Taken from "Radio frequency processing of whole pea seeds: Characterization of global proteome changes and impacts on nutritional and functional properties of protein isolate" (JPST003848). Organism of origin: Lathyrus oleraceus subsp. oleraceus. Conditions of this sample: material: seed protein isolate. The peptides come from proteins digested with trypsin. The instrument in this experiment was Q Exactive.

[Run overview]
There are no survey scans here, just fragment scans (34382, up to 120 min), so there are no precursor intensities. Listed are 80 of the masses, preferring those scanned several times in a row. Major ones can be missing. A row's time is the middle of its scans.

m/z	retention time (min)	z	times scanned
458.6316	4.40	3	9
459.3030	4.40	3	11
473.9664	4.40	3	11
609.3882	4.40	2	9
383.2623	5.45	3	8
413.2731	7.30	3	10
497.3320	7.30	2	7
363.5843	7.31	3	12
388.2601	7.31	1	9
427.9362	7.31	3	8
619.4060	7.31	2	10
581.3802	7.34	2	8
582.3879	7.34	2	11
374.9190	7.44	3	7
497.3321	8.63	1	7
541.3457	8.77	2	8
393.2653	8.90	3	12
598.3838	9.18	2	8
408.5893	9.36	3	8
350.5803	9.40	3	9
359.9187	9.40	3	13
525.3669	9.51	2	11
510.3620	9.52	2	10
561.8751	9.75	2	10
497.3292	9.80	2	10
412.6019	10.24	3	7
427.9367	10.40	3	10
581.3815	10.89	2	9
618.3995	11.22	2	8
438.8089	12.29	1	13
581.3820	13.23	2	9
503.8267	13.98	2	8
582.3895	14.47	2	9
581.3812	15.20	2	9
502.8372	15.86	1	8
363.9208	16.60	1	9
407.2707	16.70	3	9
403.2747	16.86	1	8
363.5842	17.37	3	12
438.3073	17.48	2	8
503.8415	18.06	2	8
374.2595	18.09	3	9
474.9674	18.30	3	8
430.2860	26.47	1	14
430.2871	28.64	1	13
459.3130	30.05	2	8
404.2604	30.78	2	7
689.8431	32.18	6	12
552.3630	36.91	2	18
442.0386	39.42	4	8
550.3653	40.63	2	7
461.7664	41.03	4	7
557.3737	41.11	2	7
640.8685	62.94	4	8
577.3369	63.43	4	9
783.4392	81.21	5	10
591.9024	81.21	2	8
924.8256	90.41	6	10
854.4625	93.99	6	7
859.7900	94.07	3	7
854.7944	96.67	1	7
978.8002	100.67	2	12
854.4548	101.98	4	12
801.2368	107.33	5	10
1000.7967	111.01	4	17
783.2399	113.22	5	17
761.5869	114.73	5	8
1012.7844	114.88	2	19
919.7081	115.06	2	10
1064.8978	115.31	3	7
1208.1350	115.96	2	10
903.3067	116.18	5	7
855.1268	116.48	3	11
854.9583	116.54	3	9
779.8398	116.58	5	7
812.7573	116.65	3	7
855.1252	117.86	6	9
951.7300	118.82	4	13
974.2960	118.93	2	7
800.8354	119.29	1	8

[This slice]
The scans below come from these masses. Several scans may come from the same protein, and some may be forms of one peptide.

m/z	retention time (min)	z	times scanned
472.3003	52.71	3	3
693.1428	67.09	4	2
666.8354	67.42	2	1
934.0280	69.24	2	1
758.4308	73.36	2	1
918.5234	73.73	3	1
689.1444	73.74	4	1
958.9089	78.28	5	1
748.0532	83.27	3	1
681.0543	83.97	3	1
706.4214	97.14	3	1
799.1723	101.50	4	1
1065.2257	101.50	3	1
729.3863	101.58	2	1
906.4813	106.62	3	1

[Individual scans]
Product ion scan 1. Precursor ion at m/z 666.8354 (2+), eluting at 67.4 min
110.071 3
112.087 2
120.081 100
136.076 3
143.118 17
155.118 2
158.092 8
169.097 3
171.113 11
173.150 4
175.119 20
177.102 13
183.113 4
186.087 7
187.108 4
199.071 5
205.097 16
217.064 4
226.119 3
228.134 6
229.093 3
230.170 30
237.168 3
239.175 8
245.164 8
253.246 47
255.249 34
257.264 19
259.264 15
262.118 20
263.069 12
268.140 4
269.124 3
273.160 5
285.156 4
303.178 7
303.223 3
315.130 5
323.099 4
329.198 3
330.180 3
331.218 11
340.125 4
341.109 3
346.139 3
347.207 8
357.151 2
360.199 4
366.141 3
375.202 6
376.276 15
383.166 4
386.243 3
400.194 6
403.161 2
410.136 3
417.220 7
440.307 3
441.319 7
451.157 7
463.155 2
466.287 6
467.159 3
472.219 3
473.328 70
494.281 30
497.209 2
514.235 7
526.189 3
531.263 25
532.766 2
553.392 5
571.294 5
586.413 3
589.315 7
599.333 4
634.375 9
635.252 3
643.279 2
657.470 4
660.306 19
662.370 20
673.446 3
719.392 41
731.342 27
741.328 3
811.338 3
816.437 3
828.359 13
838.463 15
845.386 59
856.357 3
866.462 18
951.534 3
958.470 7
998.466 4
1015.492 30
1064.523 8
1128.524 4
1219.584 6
Peptide matches: not identified

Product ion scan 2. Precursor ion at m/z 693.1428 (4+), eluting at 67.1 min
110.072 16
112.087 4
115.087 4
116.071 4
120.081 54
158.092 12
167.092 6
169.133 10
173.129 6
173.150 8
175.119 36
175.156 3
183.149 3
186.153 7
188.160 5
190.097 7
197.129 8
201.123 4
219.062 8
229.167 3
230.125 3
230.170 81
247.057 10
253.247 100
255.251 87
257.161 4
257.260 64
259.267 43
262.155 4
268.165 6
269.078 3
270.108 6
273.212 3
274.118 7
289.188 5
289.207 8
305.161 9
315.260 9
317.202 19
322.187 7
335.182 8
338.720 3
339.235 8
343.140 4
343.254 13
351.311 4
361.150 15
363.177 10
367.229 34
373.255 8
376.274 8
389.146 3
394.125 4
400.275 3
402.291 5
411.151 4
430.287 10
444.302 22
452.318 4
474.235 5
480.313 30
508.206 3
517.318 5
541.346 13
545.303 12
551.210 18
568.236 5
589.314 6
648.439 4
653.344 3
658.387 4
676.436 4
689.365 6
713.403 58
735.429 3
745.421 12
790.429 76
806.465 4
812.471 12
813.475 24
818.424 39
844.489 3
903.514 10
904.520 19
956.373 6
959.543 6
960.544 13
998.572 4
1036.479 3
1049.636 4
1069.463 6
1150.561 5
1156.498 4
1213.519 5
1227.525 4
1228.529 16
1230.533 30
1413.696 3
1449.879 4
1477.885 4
Peptide matches:
1. (tmt)-HIPVISDK(tmt)EMLGM(ox)VSIGDVVR, 50%
2. (tmt)-HIPVISDK(tmt)EM(ox)LGMVSIGDVVR, 40%
The site of the modification is ambiguous.
Matched peaks, assuming the first: 110.07 = imm(H) | 112.09 = imm(R-NH3) | 158.09 = y1-NH3 | 175.12 = y1 | 230.17 = cleaved tag | 257.16 = y2-NH3 | 289.19 = b3++ | 338.72 = b4++ | 339.24 = a1 | 367.23 = b1 | 373.26 = y3 | 452.32 = a2 | 480.31 = b2 | 545.30 = y5 | 648.44 = a4 | 658.39 = y6 | 676.44 = b4 | 745.42 = y7 | 844.49 = y8 | 1449.88 = a9 | 1477.89 = b9

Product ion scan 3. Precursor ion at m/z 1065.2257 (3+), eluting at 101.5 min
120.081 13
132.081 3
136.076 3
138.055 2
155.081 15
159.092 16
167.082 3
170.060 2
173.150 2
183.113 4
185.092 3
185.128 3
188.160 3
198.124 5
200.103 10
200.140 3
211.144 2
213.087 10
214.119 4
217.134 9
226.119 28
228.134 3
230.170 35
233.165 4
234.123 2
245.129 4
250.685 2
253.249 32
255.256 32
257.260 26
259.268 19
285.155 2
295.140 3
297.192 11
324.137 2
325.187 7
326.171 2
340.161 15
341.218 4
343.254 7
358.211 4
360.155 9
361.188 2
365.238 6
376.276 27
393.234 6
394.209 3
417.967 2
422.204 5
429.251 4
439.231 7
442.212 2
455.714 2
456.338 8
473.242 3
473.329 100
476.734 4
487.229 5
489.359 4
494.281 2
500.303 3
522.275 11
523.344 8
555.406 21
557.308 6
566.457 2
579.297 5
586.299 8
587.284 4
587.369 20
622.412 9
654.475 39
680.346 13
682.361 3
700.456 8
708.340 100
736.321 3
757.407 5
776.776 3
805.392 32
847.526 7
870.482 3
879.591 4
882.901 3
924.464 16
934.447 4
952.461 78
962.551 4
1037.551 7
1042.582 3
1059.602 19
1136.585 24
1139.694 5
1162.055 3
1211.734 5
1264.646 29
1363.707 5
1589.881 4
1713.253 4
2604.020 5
Peptide matches:
1. (tmt)-YEGEPFLAQVWPGAVNFPDFLNPK(tmt), 90%
Matched peaks: 120.08 = imm(F) | 136.08 = imm(Y) | 155.08 = PG internal | 159.09 = imm(W) | 185.09 = PD-CO internal | 185.13 = LA internal | 200.10 = AQ internal | 200.14 = QV-CO internal | 213.09 = PD internal | 214.12 = VN internal | 217.13 = PF-CO internal | 226.12 = PGA internal | 228.13 = QV internal | 230.17 = cleaved tag | 245.13 = PF internal | 285.16 = AVN internal | 325.19 = LNP internal | 358.21 = PFL internal | 360.16 = FPD internal | 361.19 = VNF internal | 365.24 = a1 | 376.28 = y1 | 393.23 = b1 | 429.25 = PFLA internal | 439.23 = PGAVN internal | 473.24 = PDFL internal | 473.33 = y2 | 494.28 = a2 | 522.28 = b2 | 557.31 = PFLAQ internal | 579.30 = b3 | 586.30 = PGAVNF internal | 587.28 = PDFLN internal | 587.37 = y3 | 680.35 = a4 | 700.46 = y4 | 708.34 = b4 | 805.39 = b5 | 847.53 = y5 | 924.46 = a6 | 934.45 = b6-H2O | 952.46 = b6 | 962.55 = y6 | 1042.58 = y7-NH3 | 1059.60 = y7 | 1136.59 = b8 | 1264.65 = b9 | 1363.71 = b10

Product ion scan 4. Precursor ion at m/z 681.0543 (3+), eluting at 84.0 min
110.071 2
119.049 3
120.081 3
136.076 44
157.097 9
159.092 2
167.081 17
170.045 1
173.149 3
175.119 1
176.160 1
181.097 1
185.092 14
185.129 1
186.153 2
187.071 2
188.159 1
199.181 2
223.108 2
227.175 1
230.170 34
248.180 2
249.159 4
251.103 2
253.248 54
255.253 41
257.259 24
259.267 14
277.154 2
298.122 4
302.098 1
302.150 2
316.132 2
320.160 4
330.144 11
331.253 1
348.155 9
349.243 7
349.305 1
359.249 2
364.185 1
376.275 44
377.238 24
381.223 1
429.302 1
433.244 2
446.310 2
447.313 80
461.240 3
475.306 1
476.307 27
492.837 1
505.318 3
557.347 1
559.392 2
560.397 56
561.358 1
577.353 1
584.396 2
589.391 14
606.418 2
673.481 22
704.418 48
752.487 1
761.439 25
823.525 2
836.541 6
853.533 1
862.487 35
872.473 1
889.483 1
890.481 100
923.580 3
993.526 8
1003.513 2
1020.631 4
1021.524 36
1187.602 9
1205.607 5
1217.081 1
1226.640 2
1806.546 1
Peptide matches:
1. (tmt)-FVLDGEMPSYLLAK(tmt), 99%
Matched peaks: 120.08 = imm(F) | 136.08 = imm(Y) | 157.10 = PS-CO internal | 167.08 = PS-H2O internal | 185.09 = PS internal | 185.13 = LA internal | 187.07 = GE internal | 199.18 = LL-CO internal | 223.11 = SY-CO internal | 227.18 = LL internal | 230.17 = cleaved tag | 249.16 = YL-CO internal | 251.10 = SY internal | 277.15 = YL internal | 298.12 = MPS-H2O internal | 302.10 = DGE internal | 316.13 = MPS internal | 330.14 = PSY-H2O internal | 348.16 = PSY internal | 349.24 = a1 | 359.25 = y1-NH3 | 364.19 = SYL internal | 376.28 = y1 | 377.24 = b1 | 429.30 = y2-H2O | 447.31 = y2 | 461.24 = PSYL internal | 476.31 = b2 | 560.40 = y3 | 589.39 = b3 | 673.48 = y4 | 704.42 = b4 | 761.44 = b5 | 836.54 = y5 | 862.49 = a6 | 872.47 = b6-H2O | 890.48 = b6 | 923.58 = y6 | 993.53 = a7 | 1003.51 = b7-H2O | 1020.63 = y7 | 1021.52 = b7 | 1187.60 = b9-H2O | 1205.61 = b9

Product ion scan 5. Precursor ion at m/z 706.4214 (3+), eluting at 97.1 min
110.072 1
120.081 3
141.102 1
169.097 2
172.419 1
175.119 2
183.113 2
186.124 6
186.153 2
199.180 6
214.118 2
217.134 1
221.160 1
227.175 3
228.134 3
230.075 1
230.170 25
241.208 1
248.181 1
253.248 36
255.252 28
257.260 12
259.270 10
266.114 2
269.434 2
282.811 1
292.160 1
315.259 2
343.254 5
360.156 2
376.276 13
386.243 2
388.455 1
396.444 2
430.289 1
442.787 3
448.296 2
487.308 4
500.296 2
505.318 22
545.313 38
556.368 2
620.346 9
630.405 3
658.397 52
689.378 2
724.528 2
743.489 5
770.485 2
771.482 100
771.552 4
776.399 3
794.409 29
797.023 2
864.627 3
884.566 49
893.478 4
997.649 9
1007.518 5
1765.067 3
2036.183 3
Peptide matches:
1. (tmt)-LSDLLILLNVSSDEK(tmt), 99%
Matched peaks: 186.12 = NV-CO internal | 199.18 = LL-CO internal | 214.12 = NV internal | 227.18 = LL internal | 228.13 = LN internal | 230.17 = cleaved tag | 315.26 = a1 | 343.25 = b1 | 376.28 = y1 | 430.29 = b2 | 487.31 = y2-H2O | 505.32 = y2 | 545.31 = b3 | 620.35 = y3 | 630.41 = a4 | 658.40 = b4 | 743.49 = a5 | 771.48 = b5 | 776.40 = y5-H2O | 794.41 = y5 | 884.57 = b6 | 893.48 = y6 | 997.65 = b7 | 1007.52 = y7

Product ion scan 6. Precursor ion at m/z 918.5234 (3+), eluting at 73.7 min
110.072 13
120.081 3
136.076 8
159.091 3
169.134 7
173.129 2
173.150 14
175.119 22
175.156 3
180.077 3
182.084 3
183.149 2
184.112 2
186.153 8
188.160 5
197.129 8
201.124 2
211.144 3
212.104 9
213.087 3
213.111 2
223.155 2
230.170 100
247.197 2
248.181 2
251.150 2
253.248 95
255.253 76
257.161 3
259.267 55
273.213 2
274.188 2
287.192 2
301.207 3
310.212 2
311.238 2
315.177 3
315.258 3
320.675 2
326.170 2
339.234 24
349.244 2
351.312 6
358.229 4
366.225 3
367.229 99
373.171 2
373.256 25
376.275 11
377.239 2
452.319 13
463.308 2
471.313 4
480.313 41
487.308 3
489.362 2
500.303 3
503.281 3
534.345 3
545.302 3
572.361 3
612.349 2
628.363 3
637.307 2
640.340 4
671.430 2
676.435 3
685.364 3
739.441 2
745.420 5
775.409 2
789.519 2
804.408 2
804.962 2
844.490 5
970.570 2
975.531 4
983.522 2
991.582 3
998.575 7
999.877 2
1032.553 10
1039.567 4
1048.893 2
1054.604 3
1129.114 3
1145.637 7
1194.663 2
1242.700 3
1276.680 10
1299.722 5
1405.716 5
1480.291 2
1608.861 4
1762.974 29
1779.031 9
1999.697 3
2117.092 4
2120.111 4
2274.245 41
Peptide matches:
1. (tmt)-HIPVISDK(tmt)EMLGMVSIGDVVR, 99%
Matched peaks: 110.07 = imm(H) | 169.13 = PV-CO internal | 173.13 = IS-CO internal | 175.12 = y1 | 183.15 = IP-CO internal | 197.13 = PV internal | 201.12 = IS internal | 211.14 = IP internal | 230.17 = cleaved tag | 257.16 = y2-NH3 | 274.19 = y2 | 310.21 = IPV internal | 339.23 = a1 | 367.23 = b1 | 373.17 = SIGD internal | 373.26 = y3 | 452.32 = a2 | 480.31 = b2 | 487.31 = K(tmt)E internal | 545.30 = y5 | 676.44 = b4 | 739.44 = b9++ | 745.42 = y7 | 789.52 = b5 | 804.96 = b10++ | 844.49 = y8 | 975.53 = y9 | 991.58 = b7 | 1032.55 = y10 | 1039.57 = y17++ | 1129.11 = y19-NH3++ | 1145.64 = y11 | 1276.68 = y12 | 1405.72 = y13 | 1762.97 = y14 | 1779.03 = b12 | 2274.25 = y19

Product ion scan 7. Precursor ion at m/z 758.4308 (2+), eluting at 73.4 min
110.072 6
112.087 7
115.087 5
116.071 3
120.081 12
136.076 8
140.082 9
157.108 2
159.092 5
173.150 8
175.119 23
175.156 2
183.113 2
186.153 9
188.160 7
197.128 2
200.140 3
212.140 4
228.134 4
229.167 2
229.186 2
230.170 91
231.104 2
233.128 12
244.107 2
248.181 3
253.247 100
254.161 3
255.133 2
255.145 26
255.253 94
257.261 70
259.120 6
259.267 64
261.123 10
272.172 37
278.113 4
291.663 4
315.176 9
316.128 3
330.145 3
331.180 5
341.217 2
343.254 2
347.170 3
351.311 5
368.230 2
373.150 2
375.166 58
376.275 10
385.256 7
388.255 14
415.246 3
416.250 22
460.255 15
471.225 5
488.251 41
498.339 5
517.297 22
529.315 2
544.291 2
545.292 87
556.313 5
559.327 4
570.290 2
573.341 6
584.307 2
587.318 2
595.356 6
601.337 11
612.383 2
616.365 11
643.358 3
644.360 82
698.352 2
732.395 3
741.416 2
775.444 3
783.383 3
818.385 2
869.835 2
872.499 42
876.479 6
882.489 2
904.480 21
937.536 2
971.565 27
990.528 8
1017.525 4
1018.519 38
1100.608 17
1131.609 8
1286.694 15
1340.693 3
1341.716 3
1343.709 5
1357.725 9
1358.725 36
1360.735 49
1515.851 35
Peptide matches:
1. (tmt)-WEVPYNLIPR, 98%
Matched peaks: 112.09 = imm(R-NH3) | 136.08 = imm(Y) | 157.11 = y1-H2O | 159.09 = imm(W) | 175.12 = y1 | 230.17 = cleaved tag | 254.16 = y2-H2O | 255.15 = y2-NH3 | 272.17 = y2 | 341.22 = NLI internal | 368.23 = y3-NH3 | 375.17 = PYN internal | 385.26 = y3 | 388.26 = a1 | 416.25 = b1 | 488.25 = PYNL internal | 498.34 = y4 | 517.30 = a2 | 545.29 = b2 | 595.36 = y5-NH3 | 601.34 = PYNLI internal | 612.38 = y5 | 616.37 = a3 | 644.36 = b3 | 741.42 = b4 | 775.44 = y6 | 872.50 = y7 | 876.48 = a5 | 904.48 = b5 | 971.57 = y8 | 990.53 = a6 | 1018.52 = b6 | 1100.61 = y9 | 1131.61 = b7 | 1515.85 = precursor

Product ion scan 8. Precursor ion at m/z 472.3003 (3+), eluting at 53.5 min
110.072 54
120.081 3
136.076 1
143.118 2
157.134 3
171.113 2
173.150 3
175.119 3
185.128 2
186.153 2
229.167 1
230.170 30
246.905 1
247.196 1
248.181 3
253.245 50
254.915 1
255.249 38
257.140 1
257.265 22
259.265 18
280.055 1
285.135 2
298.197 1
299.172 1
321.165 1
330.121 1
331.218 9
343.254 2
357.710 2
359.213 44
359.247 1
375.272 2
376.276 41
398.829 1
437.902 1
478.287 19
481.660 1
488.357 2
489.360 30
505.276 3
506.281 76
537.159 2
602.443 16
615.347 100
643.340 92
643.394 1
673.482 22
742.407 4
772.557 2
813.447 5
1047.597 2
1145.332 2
Peptide matches:
1. (tmt)-EFHVALLK(tmt), 99%
Matched peaks: 110.07 = imm(H) | 120.08 = imm(F) | 143.12 = VA-CO internal | 157.13 = AL-CO internal | 171.11 = VA internal | 185.13 = AL internal | 230.17 = cleaved tag | 257.14 = FH-CO internal | 285.14 = FH internal | 331.22 = a1 | 359.21 = b1 | 359.25 = y1-NH3 | 376.28 = y1 | 478.29 = a2 | 489.36 = y2 | 506.28 = b2 | 602.44 = y3 | 615.35 = a3 | 643.34 = b3 | 673.48 = y4 | 742.41 = b4 | 772.56 = y5 | 813.45 = b5

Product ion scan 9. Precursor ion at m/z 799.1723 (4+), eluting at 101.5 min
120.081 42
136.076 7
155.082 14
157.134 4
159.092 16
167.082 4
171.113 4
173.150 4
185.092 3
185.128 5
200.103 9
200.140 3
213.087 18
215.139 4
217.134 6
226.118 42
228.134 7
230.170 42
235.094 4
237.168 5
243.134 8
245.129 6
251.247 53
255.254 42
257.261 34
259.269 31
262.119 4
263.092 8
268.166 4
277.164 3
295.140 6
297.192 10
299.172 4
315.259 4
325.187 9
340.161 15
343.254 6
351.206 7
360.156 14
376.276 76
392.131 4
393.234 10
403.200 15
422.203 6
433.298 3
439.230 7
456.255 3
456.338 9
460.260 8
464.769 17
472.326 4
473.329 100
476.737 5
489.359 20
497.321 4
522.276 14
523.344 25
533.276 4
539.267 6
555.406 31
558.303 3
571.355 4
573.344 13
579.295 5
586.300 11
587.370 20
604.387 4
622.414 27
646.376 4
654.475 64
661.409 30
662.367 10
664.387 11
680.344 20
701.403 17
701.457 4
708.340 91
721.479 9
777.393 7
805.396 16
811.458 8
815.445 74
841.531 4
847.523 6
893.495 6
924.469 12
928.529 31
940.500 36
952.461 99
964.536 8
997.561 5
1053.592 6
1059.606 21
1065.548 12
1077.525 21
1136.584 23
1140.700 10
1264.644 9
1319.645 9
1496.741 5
Same neutral mass as scan 3, in a different charge state and at about the same time. Shared peaks include that scan's b6, b8, b9, y1, y2, y3, y5 and y7.
Peptide matches:
1. (tmt)-YEGEPFLAQVWPGAVNFPDFLNPK(tmt), 99%
Matched peaks: 120.08 = imm(F) | 136.08 = imm(Y) | 159.09 = imm(W) | 226.12 = PGA internal | 228.13 = GAV internal | 230.17 = cleaved tag | 237.17 = y2++ | 299.17 = AQV internal | 325.19 = LNP internal | 360.16 = FPD internal | 376.28 = y1 | 393.23 = b1 | 439.23 = PGAVN internal | 473.33 = y2 | 522.28 = b2 | 579.30 = b3 | 586.30 = PGAVNF internal | 587.37 = y3 | 680.34 = a4 | 708.34 = b4 | 777.39 = a5 | 805.40 = b5 | 847.52 = y5 | 924.47 = a6 | 952.46 = b6 | 1059.61 = y7 | 1065.55 = b7 | 1136.58 = b8 | 1264.64 = b9

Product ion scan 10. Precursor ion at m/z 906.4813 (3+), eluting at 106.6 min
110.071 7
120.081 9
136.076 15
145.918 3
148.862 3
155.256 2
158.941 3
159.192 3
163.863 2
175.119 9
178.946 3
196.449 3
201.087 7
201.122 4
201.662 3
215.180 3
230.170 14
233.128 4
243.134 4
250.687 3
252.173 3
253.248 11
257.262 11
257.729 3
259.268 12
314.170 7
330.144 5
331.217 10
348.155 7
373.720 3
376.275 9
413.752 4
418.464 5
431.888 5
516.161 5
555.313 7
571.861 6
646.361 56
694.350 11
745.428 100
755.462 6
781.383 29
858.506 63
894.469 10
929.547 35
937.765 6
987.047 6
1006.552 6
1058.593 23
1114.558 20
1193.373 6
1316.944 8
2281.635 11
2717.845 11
Peptide matches:
1. (tmt)-TTVDVIAELLGFDGYISPYSTAR, 99%
Matched peaks: 120.08 = imm(F) | 136.08 = imm(Y) | 175.12 = y1 | 201.09 = AE internal | 201.12 = TV internal | 230.17 = cleaved tag | 243.13 = EL internal | 314.17 = VDV internal | 330.14 = SPY-H2O internal | 331.22 = b1 | 348.16 = SPY internal | 646.36 = b4 | 694.35 = y6 | 745.43 = b5 | 781.38 = y7 | 858.51 = b6 | 894.47 = y8 | 929.55 = b7 | 1058.59 = b8 | 1114.56 = y10

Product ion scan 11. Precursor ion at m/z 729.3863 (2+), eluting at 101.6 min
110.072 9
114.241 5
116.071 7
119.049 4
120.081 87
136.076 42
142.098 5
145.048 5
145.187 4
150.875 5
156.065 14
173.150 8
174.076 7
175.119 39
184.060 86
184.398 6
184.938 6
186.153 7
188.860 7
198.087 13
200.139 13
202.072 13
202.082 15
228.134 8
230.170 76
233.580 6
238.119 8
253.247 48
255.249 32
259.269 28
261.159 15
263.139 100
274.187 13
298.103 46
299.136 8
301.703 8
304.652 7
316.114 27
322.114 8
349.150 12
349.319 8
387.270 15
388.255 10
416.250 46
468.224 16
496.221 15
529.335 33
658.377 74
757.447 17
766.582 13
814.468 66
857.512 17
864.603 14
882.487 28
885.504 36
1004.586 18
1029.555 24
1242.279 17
Peptide matches:
1. (tmt)-WIEVGAFYPF, 99%
Matched peaks: 120.08 = imm(F) | 136.08 = imm(Y) | 228.13 = VGA internal | 230.17 = cleaved tag | 263.14 = y2 | 388.26 = a1 | 416.25 = b1 | 529.34 = b2 | 658.38 = b3 | 757.45 = b4 | 814.47 = b5 | 857.51 = a6 | 885.50 = b6

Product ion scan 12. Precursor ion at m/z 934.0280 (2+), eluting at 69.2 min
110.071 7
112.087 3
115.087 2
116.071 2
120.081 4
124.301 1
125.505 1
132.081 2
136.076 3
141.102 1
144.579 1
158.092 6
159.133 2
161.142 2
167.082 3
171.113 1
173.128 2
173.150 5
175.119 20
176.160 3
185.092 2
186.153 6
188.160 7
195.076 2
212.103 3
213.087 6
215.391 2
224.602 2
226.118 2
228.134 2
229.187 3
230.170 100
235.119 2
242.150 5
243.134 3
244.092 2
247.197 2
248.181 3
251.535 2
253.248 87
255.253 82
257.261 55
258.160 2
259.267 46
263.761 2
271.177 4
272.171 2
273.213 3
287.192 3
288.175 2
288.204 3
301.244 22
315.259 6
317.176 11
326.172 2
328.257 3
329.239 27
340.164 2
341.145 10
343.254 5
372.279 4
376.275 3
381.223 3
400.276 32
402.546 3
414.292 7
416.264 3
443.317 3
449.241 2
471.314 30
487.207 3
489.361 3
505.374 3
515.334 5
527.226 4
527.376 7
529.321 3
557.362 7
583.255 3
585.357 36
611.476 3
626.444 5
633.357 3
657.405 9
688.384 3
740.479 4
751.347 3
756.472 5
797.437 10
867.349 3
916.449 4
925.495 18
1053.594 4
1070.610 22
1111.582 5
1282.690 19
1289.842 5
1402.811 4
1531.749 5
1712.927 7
Peptide matches:
1. (tmt)-VAANPDQWVAAVQLR, 99%
Matched peaks: 112.09 = imm(R-NH3) | 158.09 = y1-NH3 | 175.12 = y1 | 230.17 = cleaved tag | 242.15 = VAA internal | 271.18 = y2-NH3 | 288.20 = y2 | 301.24 = a1 | 329.24 = b1 | 341.15 = PDQ internal | 372.28 = a2 | 400.28 = b2 | 416.26 = y3 | 443.32 = a3 | 471.31 = b3 | 515.33 = y4 | 527.23 = PDQW internal | 557.36 = a4 | 585.36 = b4 | 657.41 = y6 | 756.47 = y7 | 797.44 = b6 | 925.50 = b7 | 1053.59 = y9-NH3 | 1070.61 = y9 | 1111.58 = b8 | 1282.69 = y11

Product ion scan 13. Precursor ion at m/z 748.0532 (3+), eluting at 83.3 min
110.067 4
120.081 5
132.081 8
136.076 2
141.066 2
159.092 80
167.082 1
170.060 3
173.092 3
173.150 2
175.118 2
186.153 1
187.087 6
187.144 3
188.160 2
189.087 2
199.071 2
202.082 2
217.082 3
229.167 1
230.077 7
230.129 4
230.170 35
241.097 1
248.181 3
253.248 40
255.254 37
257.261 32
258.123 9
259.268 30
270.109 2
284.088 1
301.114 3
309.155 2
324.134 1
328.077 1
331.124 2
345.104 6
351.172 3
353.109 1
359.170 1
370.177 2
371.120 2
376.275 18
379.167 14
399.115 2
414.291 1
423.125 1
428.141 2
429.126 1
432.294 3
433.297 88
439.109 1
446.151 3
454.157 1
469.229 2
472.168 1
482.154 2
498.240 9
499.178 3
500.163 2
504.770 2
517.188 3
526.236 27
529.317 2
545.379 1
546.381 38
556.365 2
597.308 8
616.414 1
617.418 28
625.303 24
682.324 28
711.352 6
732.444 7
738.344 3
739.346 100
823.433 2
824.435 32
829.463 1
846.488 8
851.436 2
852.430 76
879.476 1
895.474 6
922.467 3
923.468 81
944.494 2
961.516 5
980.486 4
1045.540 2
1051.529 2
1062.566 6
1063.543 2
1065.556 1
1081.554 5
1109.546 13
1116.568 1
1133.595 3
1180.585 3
Peptide matches:
1. [+229.1629]-C[+45.9877]FVGGLAWATDNDALGK[+229.1629], 90%
Matched peaks: 120.08 = imm(F) | 159.09 = imm(W) | 173.09 = AT internal | 189.09 = TD-CO internal | 199.07 = TD-H2O internal | 202.08 = DN-CO internal | 217.08 = TD internal | 230.08 = DN internal | 230.13 = AW-CO internal | 230.17 = cleaved tag | 258.12 = AW internal | 301.11 = NDA internal | 331.12 = TDN internal | 345.10 = DND internal | 351.17 = a1 | 359.17 = WAT internal | 376.28 = y1 | 379.17 = b1 | 433.30 = y2 | 446.15 = TDND internal | 498.24 = a2 | 526.24 = b2 | 546.38 = y3 | 597.31 = a3 | 617.42 = y4 | 625.30 = b3 | 682.32 = b4 | 711.35 = a5 | 732.44 = y5 | 739.35 = b5 | 824.44 = a6 | 829.46 = y6-NH3 | 846.49 = y6 | 852.43 = b6 | 895.47 = a7 | 923.47 = b7 | 944.49 = y7-NH3 | 961.52 = y7 | 1045.54 = y8-NH3 | 1062.57 = y8 | 1081.55 = a8 | 1109.55 = b8 | 1116.57 = y9-NH3 | 1133.60 = y9 | 1180.59 = b9

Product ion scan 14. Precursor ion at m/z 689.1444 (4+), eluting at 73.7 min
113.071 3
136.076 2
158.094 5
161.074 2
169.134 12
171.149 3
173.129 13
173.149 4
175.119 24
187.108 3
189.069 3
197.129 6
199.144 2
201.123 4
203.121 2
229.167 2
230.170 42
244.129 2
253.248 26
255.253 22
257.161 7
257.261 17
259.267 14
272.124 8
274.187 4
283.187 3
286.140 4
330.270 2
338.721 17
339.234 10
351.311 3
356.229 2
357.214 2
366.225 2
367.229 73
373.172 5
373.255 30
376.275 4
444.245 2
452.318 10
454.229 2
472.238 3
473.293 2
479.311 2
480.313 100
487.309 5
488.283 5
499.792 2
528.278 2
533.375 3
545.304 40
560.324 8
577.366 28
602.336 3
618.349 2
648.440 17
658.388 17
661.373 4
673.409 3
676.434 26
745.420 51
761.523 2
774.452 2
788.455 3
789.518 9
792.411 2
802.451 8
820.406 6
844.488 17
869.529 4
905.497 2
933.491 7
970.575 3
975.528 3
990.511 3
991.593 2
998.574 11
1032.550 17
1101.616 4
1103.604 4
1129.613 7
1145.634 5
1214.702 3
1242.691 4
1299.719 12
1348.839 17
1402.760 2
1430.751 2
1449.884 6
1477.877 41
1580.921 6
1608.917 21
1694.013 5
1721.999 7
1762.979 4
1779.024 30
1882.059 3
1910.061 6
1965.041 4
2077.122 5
Same neutral mass as scan 6, at another charge and at about the same time. The peaks in common include that scan's y3, y5, y7, y8, y9, y10, y11 and y14.
Peptide matches:
1. (tmt)-HIPVISDK(tmt)EMLGMVSIGDVVR, 99%
Matched peaks: 158.09 = y1-NH3 | 161.07 = GM-CO internal | 169.13 = PV-CO internal | 171.15 = VV-CO internal | 173.13 = IS-CO internal | 175.12 = y1 | 187.11 = VS internal | 189.07 = GM internal | 197.13 = PV internal | 199.14 = VV internal | 201.12 = IS internal | 230.17 = cleaved tag | 257.16 = y2-NH3 | 272.12 = GDV internal | 274.19 = y2 | 286.14 = IGD internal | 338.72 = b4++ | 339.23 = a1 | 356.23 = y3-NH3 | 357.21 = VSIG internal | 367.23 = b1 | 373.17 = SIGD internal | 373.26 = y3 | 452.32 = a2 | 473.29 = DK(tmt) internal | 480.31 = b2 | 487.31 = K(tmt)E internal | 488.28 = y4 | 528.28 = y5-NH3 | 545.30 = y5 | 560.32 = SDK(tmt) internal | 577.37 = b3 | 602.34 = DK(tmt)E internal | 618.35 = K(tmt)EM internal | 648.44 = a4 | 658.39 = y6 | 673.41 = ISDK(tmt) internal | 676.43 = b4 | 745.42 = y7 | 761.52 = a5 | 789.52 = b5 | 844.49 = y8 | 869.53 = PVISDK(tmt) internal | 975.53 = y9 | 1032.55 = y10 | 1145.63 = y11 | 1348.84 = b8 | 1449.88 = a9 | 1477.88 = b9 | 1580.92 = a10 | 1608.92 = b10 | 1694.01 = a11 | 1722.00 = b11 | 1762.98 = y14 | 1779.02 = b12 | 1882.06 = a13 | 1910.06 = b13 | 1965.04 = y16

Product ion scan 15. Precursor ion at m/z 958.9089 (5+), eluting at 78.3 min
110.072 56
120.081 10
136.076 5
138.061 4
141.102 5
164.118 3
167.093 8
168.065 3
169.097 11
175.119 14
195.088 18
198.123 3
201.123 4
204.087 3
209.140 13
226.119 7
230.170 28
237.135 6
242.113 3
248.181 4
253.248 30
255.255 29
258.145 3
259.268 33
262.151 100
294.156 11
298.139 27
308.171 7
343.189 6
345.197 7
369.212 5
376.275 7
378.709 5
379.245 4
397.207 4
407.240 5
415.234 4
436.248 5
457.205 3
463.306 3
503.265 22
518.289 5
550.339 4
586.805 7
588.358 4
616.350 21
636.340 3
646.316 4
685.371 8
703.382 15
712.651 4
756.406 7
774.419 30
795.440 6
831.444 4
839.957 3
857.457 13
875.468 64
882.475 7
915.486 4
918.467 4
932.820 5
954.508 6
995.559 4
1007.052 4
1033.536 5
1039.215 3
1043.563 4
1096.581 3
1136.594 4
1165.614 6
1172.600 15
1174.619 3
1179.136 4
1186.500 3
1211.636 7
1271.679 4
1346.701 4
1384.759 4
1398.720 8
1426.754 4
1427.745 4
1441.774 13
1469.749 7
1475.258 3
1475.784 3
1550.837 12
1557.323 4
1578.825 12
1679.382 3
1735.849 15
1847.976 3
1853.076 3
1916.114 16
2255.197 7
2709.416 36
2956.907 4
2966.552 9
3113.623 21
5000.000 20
Peptide matches: unidentified

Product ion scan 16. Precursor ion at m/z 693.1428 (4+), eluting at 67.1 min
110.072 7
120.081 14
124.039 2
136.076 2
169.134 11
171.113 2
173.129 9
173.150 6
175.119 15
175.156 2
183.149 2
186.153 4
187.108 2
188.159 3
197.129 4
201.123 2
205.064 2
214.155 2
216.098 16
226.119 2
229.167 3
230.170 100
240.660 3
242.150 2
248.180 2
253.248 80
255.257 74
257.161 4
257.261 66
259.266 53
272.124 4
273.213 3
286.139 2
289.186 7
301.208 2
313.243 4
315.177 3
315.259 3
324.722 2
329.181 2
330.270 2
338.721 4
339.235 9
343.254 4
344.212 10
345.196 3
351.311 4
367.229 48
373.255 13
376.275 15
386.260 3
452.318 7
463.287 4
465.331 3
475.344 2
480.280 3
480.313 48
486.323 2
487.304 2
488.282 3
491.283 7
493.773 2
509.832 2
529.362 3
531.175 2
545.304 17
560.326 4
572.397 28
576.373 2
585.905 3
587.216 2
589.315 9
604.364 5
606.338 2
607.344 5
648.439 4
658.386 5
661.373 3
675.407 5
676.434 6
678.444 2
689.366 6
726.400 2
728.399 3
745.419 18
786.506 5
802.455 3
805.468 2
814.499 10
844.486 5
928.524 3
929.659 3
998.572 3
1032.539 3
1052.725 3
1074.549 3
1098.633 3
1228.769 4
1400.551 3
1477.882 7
Compared with scan 14, this peptide measures about 15.99 Da heavier. The peaks in common include scan 14's b9, y1, y3, y4, y5, y6, y7 and y8.
Peptide matches:
1. (tmt)-HIPVISDK(tmt)EM(ox)LGMVSIGDVVR, 85%
2. (tmt)-HIPVISDK(tmt)EMLGM(ox)VSIGDVVR, 15%
The site of the modification is ambiguous.
Matched peaks, assuming the first: 110.07 = imm(H) | 175.12 = y1 | 230.17 = cleaved tag | 240.66 = b2++ | 257.16 = y2-NH3 | 272.12 = GDV internal | 286.14 = IGD internal | 289.19 = b3++ | 338.72 = b4++ | 339.24 = a1 | 367.23 = b1 | 373.26 = y3 | 386.26 = b5-H2O++ | 452.32 = a2 | 480.31 = b2 | 488.28 = y4 | 545.30 = y5 | 560.33 = SDK(tmt) internal | 648.44 = a4 | 658.39 = y6 | 676.43 = b4 | 689.37 = SDK(tmt)E internal | 728.40 = y7-NH3 | 745.42 = y7 | 844.49 = y8 | 1477.88 = b9

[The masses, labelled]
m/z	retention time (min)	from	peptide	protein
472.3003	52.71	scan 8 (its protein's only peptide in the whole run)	(tmt)-EFHVALLK(tmt)	UDP-glucose:glycoprotein glucosyltransferase (A0A9D5H185) (rests on one peptide)
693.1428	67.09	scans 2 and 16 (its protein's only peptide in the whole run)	(tmt)-HIPVISDK(tmt)EM(ox)LGMVSIGDVVR (site uncertain)	CBS domain-containing protein cbsx3 (A0A9D5B9J6) (rests on one peptide)
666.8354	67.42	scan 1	unassigned	-
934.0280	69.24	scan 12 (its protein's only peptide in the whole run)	(tmt)-VAANPDQWVAAVQLR	60S ribosomal export protein NMD3 (A0A9D5AGB4) (rests on one peptide)
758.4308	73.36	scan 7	(tmt)-WEVPYNLIPR	NAD(P)H-dependent D-xylose reductase (XR) (A0A9D4YCJ8)
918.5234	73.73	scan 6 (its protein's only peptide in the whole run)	(tmt)-HIPVISDK(tmt)EMLGMVSIGDVVR	CBS domain-containing protein cbsx3 (A0A9D5B9J6) (rests on one peptide)
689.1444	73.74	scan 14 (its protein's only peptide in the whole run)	(tmt)-HIPVISDK(tmt)EMLGMVSIGDVVR	CBS domain-containing protein cbsx3 (A0A9D5B9J6) (rests on one peptide)
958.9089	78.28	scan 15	unassigned	-
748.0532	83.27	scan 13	[+229.1629]-C[+45.9877]FVGGLAWATDNDALGK[+229.1629]	RRM domain-containing protein (A0A9D5AC37)
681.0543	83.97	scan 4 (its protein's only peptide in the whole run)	(tmt)-FVLDGEMPSYLLAK(tmt)	3-isopropylmalate dehydratase large subunit (A0A9D4W7R0) (rests on one peptide)
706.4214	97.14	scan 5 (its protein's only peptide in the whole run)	(tmt)-LSDLLILLNVSSDEK(tmt)	SIT4 phosphatase-associated family protein (A0A9D4X3W2) (rests on one peptide)
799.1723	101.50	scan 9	(tmt)-YEGEPFLAQVWPGAVNFPDFLNPK(tmt)	NAD(P)H-dependent D-xylose reductase (XR) (A0A9D4YCJ8)
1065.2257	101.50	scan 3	(tmt)-YEGEPFLAQVWPGAVNFPDFLNPK(tmt)	NAD(P)H-dependent D-xylose reductase (XR) (A0A9D4YCJ8)
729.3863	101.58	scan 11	(tmt)-WIEVGAFYPF	NAD(P)H-dependent D-xylose reductase (XR) (A0A9D4YCJ8)
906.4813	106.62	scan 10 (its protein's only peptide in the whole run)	(tmt)-TTVDVIAELLGFDGYISPYSTAR	Uncharacterized protein (A0A9D4X125) (rests on one peptide)

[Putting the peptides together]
- Scans 3, 7, 9 and 11: 3 peptides of NAD(P)H-dependent D-xylose reductase (XR) (KIW84_022454, A0A9D4YCJ8). These scans cover residues 97-106, 406-429 and 621-630 of its 928 residues.